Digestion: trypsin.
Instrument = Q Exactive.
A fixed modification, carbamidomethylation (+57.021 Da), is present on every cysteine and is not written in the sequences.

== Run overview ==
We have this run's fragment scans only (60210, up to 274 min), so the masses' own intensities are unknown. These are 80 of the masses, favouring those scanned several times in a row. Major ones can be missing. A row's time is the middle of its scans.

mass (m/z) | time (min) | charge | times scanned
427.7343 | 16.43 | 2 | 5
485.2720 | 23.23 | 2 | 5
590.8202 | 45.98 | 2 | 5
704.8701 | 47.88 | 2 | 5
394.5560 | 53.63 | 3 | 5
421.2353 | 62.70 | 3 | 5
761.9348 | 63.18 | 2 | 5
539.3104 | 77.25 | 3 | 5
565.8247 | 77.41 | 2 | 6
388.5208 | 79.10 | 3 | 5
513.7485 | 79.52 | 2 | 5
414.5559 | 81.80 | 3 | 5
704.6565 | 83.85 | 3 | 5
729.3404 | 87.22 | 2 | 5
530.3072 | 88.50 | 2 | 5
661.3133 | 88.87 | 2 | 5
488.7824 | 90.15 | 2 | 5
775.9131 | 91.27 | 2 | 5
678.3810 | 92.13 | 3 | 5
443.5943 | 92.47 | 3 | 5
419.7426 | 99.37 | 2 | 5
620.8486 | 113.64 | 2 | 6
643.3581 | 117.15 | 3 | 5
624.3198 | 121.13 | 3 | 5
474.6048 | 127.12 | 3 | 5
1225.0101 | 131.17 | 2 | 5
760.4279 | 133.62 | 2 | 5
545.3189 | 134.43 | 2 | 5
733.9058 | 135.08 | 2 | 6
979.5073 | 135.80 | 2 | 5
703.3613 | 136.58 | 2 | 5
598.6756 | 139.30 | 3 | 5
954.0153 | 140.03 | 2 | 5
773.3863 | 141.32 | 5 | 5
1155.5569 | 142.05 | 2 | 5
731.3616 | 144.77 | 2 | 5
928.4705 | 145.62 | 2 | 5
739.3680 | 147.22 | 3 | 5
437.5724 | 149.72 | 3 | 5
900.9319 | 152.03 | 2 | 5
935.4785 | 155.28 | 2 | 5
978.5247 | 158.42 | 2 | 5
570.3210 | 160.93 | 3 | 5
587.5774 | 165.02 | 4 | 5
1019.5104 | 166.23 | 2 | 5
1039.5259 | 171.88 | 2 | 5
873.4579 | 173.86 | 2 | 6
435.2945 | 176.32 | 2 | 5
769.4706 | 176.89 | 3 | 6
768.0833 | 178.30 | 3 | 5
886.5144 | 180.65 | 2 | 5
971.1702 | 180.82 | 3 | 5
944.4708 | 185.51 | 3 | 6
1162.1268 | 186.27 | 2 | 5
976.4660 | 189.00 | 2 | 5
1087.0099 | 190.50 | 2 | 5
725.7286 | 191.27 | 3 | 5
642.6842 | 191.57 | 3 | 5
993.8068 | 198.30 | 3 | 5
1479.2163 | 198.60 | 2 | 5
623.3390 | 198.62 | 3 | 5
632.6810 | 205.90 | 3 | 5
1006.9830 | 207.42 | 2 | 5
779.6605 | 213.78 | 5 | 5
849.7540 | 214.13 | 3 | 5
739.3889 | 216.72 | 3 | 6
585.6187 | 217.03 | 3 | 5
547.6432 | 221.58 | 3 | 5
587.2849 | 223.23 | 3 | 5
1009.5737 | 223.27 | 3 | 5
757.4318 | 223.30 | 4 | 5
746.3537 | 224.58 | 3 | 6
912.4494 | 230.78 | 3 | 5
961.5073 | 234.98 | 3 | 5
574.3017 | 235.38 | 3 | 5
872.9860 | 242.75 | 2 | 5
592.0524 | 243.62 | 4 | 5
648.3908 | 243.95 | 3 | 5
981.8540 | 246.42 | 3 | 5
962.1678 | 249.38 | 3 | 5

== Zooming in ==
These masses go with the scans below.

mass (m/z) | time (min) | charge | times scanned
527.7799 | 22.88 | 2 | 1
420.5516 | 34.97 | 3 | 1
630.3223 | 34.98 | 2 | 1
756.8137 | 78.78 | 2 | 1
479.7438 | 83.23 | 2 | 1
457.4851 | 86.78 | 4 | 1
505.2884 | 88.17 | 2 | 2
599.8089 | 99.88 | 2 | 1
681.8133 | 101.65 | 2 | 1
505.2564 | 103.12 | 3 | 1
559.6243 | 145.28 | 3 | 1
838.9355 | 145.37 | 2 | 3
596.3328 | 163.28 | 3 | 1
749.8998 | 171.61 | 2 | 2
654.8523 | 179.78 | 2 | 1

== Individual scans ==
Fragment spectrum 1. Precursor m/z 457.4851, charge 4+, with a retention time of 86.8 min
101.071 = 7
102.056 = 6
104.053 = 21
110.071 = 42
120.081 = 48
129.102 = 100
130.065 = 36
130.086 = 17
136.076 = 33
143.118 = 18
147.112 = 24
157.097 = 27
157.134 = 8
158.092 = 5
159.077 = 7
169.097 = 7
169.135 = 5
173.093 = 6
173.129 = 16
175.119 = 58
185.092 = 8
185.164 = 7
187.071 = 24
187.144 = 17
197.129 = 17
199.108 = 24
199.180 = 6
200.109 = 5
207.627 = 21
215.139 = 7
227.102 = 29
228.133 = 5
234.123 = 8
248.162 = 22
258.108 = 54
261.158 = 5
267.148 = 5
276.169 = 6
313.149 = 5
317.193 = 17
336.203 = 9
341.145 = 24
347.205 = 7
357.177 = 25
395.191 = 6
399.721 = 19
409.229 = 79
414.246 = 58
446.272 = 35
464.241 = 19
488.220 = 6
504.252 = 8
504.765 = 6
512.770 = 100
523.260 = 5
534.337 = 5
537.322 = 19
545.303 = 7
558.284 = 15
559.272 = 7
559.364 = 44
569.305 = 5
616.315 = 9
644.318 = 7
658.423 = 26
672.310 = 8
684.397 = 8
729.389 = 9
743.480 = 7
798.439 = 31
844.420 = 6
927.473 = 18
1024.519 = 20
Assigned peaks: 129.10 a2; 512.77 y8^2; 409.23 y3; 175.12 y1; 258.11 internal-GEA; 120.08 Imm-F; 110.07 Imm-H; 798.44 y6; 227.10 internal-PE; 157.10 b2; 357.18 b4; 199.11 internal-PE-CO; 341.15 internal-PEN; 187.07 internal-GE; 104.05 Imm-M; 1024.52 y8; 399.72 y6^2; 464.24 y7^2; 537.32 y4; 927.47 y7; 197.13 internal-TL-H2O; 187.14 internal-TL-CO; 504.25 y8-NH3^2; 672.31 b7-H2O; 684.40 y5; 215.14 internal-TL; 159.08 internal-GE-CO; 276.17 internal-FK; 102.06 Imm-E; 488.22 b5; 158.09 y1-NH3; 569.31 y9^2; 200.11 internal-PE-CO 13C
Plausible peptides:
#1 VGEAMTTLPENFKPHR 0.99

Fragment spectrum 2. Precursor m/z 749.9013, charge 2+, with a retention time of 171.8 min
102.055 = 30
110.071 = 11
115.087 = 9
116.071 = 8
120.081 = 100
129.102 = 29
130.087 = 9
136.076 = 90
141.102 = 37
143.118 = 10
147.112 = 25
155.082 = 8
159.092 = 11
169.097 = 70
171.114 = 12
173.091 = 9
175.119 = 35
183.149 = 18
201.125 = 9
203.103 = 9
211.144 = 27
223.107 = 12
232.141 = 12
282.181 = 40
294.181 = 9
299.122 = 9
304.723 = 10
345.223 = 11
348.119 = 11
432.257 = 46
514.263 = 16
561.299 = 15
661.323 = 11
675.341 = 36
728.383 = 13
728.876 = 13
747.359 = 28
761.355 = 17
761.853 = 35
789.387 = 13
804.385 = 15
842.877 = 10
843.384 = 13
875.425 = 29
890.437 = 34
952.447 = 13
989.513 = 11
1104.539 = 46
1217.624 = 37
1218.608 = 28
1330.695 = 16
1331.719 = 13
Assigned peaks: 120.08 Imm-F; 136.08 Imm-Y; 169.10 b2; 1104.54 y9; 282.18 b3; 141.10 a2; 1217.62 y10; 890.44 y7; 129.10 y1-H2O; 211.14 internal-PL; 147.11 y1; 183.15 internal-PL-CO; 1330.70 y11; 514.26 y4; 789.39 y6; 989.51 y8; 661.32 y5; 130.09 y1-NH3; 201.13 internal-VT; 294.18 y2
Plausible peptides:
#1 APLLDVTQFGYFK 0.99

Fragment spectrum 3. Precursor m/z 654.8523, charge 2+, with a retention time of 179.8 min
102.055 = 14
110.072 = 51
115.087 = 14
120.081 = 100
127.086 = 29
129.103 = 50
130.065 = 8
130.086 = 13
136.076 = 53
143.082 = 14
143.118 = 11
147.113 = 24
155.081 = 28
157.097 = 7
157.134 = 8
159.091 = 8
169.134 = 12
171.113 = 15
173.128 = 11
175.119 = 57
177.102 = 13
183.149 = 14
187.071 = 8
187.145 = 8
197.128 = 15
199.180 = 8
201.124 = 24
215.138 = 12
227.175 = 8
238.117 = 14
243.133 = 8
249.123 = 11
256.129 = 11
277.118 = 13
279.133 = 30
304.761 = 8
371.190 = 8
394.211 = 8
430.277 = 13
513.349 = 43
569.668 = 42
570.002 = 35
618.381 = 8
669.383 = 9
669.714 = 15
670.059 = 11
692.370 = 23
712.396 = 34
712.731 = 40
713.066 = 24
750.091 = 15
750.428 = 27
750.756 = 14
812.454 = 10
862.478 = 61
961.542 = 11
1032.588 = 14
Assigned peaks: 120.08 Imm-F; 862.48 y8; 175.12 y1; 692.37 y6; 1032.59 y10; 102.06 a1; 277.12 b2; 430.28 y4; 961.54 y9; 249.12 a2; 371.19 internal-DALA
Plausible peptides:
#1 EFAVGIFDALAR 0.75

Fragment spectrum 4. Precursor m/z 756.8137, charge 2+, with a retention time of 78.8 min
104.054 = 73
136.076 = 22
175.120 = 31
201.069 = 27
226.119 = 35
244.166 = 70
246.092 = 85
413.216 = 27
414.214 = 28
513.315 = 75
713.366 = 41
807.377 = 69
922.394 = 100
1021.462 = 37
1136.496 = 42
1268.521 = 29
Assigned peaks: nothing assigned
Plausible peptides: unassigned

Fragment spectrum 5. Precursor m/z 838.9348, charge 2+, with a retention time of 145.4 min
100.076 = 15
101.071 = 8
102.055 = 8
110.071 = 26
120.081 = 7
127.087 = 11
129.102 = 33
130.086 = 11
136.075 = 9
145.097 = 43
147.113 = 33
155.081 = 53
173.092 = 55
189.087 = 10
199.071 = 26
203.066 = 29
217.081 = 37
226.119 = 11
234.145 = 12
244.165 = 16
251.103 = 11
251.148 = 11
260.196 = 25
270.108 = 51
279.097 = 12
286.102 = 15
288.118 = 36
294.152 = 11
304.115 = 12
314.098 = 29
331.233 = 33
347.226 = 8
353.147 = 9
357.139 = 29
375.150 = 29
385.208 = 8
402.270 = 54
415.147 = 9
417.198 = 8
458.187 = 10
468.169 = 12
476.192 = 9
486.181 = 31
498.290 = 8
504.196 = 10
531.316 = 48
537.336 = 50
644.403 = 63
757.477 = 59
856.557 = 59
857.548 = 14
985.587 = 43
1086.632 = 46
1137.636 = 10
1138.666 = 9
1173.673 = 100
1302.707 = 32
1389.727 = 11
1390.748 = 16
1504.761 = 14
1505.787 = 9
Assigned peaks: nothing assigned
Plausible peptides: none found

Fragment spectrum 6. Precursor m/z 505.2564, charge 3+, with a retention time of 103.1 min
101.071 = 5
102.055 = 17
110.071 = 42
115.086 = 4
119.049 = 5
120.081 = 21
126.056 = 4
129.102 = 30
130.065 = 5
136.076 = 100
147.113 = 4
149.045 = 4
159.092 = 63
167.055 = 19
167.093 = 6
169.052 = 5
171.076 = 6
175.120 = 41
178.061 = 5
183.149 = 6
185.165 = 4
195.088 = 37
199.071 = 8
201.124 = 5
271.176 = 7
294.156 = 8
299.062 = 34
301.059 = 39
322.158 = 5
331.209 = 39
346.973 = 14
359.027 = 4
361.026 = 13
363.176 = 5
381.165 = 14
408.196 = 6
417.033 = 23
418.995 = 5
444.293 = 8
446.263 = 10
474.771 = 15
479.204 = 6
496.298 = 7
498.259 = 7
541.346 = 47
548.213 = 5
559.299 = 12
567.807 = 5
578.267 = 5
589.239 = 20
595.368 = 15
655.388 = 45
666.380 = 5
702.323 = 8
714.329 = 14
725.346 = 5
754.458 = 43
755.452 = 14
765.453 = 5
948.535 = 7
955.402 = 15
Assigned peaks: 136.08 Imm-Y; 159.09 Imm-W; 541.35 y5; 655.39 y6; 754.46 y7; 110.07 Imm-H; 175.12 y1; 331.21 y3; 195.09 internal-GH; 102.06 a1; 955.40 b8-H2O; 474.77 y9^2; 381.17 internal-WGH; 559.30 y10-NH3^2; 446.26 y8^2; 444.29 y4; 294.16 internal-GHV; 199.07 b2-H2O; 948.54 y9; 271.18 y5^2; 167.09 internal-GH-CO; 408.20 internal-GHVN; 548.21 b4-H2O; 567.81 y10^2
Plausible peptides:
#1 ESYWGHVNPIGVR 0.99

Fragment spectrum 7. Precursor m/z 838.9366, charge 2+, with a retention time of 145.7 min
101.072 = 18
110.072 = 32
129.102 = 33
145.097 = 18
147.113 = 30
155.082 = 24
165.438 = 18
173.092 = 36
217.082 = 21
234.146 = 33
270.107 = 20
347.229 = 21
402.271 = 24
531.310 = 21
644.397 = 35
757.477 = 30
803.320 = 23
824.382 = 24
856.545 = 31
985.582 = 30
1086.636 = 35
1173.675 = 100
Assigned peaks: nothing assigned
Plausible peptides: none found

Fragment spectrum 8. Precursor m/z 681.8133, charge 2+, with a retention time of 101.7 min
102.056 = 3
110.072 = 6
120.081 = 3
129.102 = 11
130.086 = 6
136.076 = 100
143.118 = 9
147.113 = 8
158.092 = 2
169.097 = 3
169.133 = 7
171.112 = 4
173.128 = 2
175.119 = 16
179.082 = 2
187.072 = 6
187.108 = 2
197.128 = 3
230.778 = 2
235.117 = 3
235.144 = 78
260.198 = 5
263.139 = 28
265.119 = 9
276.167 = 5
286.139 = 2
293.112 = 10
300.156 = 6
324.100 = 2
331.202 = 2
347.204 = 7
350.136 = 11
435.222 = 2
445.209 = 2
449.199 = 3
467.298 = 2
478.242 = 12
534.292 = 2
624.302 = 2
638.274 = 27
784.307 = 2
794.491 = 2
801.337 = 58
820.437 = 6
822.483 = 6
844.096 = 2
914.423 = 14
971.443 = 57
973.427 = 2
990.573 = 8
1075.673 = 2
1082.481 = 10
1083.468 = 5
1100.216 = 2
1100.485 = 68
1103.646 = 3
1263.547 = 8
Assigned peaks: 136.08 Imm-Y; 235.14 a2; 1100.49 y9; 801.34 y6; 971.44 y8; 263.14 b2; 638.27 y5; 175.12 y1; 914.42 y7; 478.24 y4; 350.14 internal-YEG; 1082.48 y9-H2O; 293.11 internal-YE; 265.12 internal-YE-CO; 143.12 internal-GL-CO; 1263.55 y10; 347.20 y3; 187.07 internal-EG; 300.16 internal-EGL; 1083.47 y9-NH3; 276.17 y2; 171.11 internal-GL; 449.20 b4; 102.06 Imm-E; 324.10 internal-YC; 158.09 y1-NH3; 784.31 y6-NH3
Plausible peptides:
#1 VYEGLYCMATR 0.99

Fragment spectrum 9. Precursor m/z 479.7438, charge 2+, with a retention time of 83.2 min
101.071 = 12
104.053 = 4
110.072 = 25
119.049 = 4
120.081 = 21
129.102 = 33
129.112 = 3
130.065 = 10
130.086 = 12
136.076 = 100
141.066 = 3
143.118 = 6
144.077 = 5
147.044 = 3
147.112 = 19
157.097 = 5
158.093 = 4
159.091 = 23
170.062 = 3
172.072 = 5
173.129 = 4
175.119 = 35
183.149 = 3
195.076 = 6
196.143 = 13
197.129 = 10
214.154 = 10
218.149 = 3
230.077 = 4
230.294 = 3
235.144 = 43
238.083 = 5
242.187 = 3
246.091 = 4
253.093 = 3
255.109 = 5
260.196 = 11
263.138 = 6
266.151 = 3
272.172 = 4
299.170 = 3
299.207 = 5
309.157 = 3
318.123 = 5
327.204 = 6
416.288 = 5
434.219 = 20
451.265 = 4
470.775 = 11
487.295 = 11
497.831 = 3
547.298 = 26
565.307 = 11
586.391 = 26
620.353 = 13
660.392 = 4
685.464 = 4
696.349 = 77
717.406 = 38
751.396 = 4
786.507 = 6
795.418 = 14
Assigned peaks: 136.08 Imm-Y; 696.35 y5; 235.14 a2; 175.12 y1; 795.42 y6; 565.31 y4; 263.14 b2; 158.09 y1-NH3; 104.05 Imm-M; 451.27 y3; 129.11 Imm-R
Plausible peptides:
#1 YVMNYLR 0.45
#2 YVMNYIR 0.45
Leucine and isoleucine cannot be told apart here.
Another precursor seems to contribute: QLGLIVCR (2+), giving 299.17 b3; 434.22 y3; 547.30 y4; 717.41 y6

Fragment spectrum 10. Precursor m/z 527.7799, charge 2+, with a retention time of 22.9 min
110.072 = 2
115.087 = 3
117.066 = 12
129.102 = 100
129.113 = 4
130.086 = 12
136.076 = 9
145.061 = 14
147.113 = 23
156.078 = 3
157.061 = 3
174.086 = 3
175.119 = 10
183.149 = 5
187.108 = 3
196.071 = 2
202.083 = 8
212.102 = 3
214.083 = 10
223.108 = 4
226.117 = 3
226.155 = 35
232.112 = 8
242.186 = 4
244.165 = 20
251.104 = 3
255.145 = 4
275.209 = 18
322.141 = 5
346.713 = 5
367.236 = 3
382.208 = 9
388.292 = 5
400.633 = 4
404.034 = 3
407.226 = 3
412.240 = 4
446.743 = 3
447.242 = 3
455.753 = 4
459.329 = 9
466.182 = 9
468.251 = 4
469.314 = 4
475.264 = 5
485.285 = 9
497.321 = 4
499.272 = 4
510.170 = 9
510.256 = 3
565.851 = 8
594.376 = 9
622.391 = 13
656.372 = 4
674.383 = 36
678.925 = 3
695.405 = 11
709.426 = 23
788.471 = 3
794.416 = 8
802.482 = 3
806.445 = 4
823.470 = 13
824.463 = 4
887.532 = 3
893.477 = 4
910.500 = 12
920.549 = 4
Assigned peaks: 129.10 y1-H2O; 147.11 y1; 709.43 y6; 275.21 y2; 145.06 b2; 622.39 y5; 823.47 y7; 910.50 y8; 130.09 y1-NH3; 117.07 a2; 214.08 b3-H2O; 136.08 Imm-Y; 459.33 y4; 388.29 y3; 322.14 internal-SYA; 893.48 y8-NH3; 455.75 y8^2; 412.24 y7^2; 806.45 y7-NH3; 499.27 y9^2; 447.24 y8-NH3^2; 446.74 y8-H2O^2
Plausible peptides:
#1 GSSNSYAIKK 0.99

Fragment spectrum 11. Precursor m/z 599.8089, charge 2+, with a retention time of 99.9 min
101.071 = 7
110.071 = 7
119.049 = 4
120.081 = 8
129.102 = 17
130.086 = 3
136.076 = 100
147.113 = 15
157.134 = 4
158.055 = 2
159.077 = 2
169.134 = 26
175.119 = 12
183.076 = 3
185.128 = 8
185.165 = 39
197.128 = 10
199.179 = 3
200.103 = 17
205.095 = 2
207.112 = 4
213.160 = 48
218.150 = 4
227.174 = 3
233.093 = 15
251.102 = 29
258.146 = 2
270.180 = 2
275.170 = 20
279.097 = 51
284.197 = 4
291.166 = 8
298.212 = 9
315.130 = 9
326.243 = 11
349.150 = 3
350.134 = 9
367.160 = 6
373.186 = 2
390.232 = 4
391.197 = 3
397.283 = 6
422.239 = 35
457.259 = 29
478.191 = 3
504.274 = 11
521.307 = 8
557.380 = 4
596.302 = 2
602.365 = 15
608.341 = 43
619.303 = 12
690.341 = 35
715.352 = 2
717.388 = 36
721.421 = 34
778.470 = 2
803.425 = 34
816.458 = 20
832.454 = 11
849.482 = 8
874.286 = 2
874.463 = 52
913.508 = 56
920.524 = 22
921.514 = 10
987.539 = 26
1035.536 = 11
Assigned peaks: 136.08 Imm-Y; 279.10 b2; 608.34 y6; 422.24 y4; 721.42 y7; 251.10 a2; 920.52 y9; 275.17 y3; 200.10 internal-AQ; 129.10 y1-H2O; 147.11 y1; 504.27 y5-NH3; 1035.54 y10; 832.45 y8-NH3; 350.13 b3; 315.13 internal-DAQ; 120.08 Imm-F; 849.48 y8; 521.31 y5; 101.07 Imm-Q; 218.15 y2; 478.19 b4; 391.20 internal-SVFG; 130.09 y1-NH3; 205.10 internal-FG; 258.15 y3-NH3
Plausible peptides:
#1 YDAQISVFGAK 0.99

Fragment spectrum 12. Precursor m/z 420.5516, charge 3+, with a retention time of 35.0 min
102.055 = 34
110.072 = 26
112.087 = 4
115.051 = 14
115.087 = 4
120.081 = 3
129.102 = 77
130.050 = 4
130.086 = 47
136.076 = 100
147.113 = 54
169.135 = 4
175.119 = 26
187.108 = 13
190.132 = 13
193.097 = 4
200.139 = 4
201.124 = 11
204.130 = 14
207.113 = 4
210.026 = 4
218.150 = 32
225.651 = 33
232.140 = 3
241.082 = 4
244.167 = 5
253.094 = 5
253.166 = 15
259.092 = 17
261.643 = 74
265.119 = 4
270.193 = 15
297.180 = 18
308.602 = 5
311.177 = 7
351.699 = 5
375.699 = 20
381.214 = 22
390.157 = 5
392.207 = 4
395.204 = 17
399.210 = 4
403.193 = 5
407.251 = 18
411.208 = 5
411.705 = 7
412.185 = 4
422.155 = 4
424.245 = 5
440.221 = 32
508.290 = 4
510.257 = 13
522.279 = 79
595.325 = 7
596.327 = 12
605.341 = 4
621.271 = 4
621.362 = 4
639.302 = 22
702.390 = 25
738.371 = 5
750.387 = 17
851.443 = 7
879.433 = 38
Assigned peaks: 136.08 Imm-Y; 522.28 b4; 129.10 y1-H2O; 261.64 b4^2; 147.11 y1; 130.09 y1-NH3; 879.43 b7; 102.06 Imm-E; 218.15 y2; 440.22 b7^2; 110.07 Imm-H; 381.21 y3; 639.30 y5; 375.70 b6^2; 407.25 b3; 259.09 internal-EE; 750.39 b6; 253.17 b2-NH3; 270.19 b2; 204.13 b3^2; 510.26 y4; 201.12 y2-NH3; 311.18 b5^2; 851.44 a7; 253.09 internal-HD; 738.37 y6; 200.14 y2-H2O; 112.09 Imm-R-NH3; 241.08 internal-EE-H2O; 422.16 internal-EEY
Plausible peptides:
#1 LRHDVEEYAK 0.99

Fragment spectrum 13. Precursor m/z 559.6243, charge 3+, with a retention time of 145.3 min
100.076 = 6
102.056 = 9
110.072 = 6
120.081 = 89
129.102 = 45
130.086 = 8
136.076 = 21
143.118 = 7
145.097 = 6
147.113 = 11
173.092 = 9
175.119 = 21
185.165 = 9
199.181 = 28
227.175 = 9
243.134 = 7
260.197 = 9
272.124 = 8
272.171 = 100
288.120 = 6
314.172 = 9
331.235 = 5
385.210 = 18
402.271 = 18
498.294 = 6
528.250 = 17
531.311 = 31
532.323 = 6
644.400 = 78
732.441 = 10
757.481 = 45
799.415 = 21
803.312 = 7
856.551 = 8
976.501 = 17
Assigned peaks: nothing assigned
Plausible peptides: no reliable match

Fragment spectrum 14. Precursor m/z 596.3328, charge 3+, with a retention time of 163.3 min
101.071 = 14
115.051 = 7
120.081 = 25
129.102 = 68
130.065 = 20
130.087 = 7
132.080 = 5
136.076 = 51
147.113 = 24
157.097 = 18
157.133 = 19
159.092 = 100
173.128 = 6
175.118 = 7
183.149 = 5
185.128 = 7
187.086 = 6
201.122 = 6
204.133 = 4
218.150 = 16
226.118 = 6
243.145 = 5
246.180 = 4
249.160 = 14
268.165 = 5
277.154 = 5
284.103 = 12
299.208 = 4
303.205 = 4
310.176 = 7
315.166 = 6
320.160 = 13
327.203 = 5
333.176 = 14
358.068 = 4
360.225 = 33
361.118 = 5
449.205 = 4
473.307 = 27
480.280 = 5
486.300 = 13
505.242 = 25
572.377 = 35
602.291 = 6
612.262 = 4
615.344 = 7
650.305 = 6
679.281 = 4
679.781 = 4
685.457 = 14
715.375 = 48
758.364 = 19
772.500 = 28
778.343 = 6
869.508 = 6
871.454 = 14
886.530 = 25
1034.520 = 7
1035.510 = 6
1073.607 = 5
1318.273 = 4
Assigned peaks: 159.09 Imm-W; 129.10 y1-H2O; 715.38 b6; 572.38 y6; 360.23 y4; 772.50 y8; 473.31 y5; 120.08 Imm-F; 505.24 b4; 886.53 y9; 147.11 y1; 157.10 internal-GV; 685.46 y7; 115.05 internal-GG; 130.09 y1-NH3; 226.12 b2-NH3; 602.29 b5; 315.17 internal-NSL; 201.12 internal-SL; 173.13 internal-SL-CO; 869.51 y9-NH3; 243.15 b2; 327.20 internal-VIGG; 303.21 y3; 246.18 y2
Plausible peptides:
#1 NKFDPLWNSLVIGGVK 0.99

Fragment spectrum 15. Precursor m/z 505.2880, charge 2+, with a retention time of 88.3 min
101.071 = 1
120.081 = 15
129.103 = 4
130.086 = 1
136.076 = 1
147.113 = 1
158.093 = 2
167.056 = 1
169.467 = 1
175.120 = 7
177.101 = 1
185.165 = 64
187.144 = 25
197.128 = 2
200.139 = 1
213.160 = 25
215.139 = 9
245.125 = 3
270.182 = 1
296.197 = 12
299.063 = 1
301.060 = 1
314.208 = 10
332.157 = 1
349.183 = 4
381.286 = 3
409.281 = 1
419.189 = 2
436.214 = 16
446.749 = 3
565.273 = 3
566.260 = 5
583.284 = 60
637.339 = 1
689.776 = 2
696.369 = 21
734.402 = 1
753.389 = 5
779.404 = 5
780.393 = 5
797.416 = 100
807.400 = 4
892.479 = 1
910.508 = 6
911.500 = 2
Assigned peaks: 797.42 y7; 185.17 a2; 583.28 y5; 187.14 internal-IT-CO; 213.16 b2; 696.37 y6; 436.21 y4; 120.08 Imm-F; 296.20 b3-H2O; 314.21 b3; 215.14 internal-IT; 175.12 y1; 910.51 y8; 566.26 y5-NH3; 780.39 y7-NH3; 779.40 y7-H2O; 349.18 y3; 245.13 y2-NH3; 446.75 y8-H2O^2; 565.27 y5-H2O; 197.13 internal-IT-H2O; 158.09 y1-NH3; 419.19 y4-NH3; 332.16 y3-NH3; 409.28 b4-H2O
Plausible peptides:
#1 VITIFSSSR 0.99

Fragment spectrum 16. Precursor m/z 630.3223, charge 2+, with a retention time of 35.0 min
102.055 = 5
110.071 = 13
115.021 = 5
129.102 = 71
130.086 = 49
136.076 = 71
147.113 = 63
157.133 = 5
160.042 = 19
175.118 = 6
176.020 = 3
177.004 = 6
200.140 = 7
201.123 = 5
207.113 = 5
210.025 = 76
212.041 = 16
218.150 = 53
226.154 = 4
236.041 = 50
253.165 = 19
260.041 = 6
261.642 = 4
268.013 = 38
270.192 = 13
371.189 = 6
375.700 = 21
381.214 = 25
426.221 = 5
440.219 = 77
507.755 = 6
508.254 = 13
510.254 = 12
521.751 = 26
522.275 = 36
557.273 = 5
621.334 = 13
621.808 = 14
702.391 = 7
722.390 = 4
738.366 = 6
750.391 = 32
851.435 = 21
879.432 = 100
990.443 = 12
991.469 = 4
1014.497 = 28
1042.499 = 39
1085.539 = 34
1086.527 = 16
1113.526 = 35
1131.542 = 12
The same neutral mass as scan 12, at another charge and at about the same time. The peaks in common include scan 12's b6^2, b7, b7^2, y1, y2, y3, y4 and y6.
Assigned peaks: 879.43 b7; 440.22 b7^2; 129.10 y1-H2O; 136.08 Imm-Y; 147.11 y1; 218.15 y2; 130.09 y1-NH3; 1042.50 b8; 522.28 b4; 1113.53 b9; 1085.54 a9; 750.39 b6; 1014.50 a8; 521.75 b8^2; 381.21 y3; 375.70 b6^2; 851.44 a7; 253.17 b2-NH3; 621.81 parent-NH3^2; 110.07 Imm-H; 270.19 b2; 510.25 y4; 990.44 y8; 200.14 y2-H2O; 738.37 y6; 102.06 Imm-E; 201.12 y2-NH3; 557.27 b9^2; 722.39 a6
Plausible peptides:
#1 LRHDVEEYAK 0.99

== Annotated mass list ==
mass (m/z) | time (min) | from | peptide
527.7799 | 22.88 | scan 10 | GSSNSYAIKK
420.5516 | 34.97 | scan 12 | LRHDVEEYAK
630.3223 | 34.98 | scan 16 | LRHDVEEYAK
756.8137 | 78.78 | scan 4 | no label
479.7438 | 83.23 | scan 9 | YVMNYLR (I or L uncertain)
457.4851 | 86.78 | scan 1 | VGEAMTTLPENFKPHR
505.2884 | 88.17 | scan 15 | VITIFSSSR
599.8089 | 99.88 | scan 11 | YDAQISVFGAK
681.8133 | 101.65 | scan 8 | VYEGLYCMATR
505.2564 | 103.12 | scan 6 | ESYWGHVNPIGVR
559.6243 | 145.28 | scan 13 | no label
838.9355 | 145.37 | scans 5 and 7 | no label
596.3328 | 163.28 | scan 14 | NKFDPLWNSLVIGGVK
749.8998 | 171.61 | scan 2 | APLLDVTQFGYFK
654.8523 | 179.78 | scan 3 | EFAVGIFDALAR (uncertain)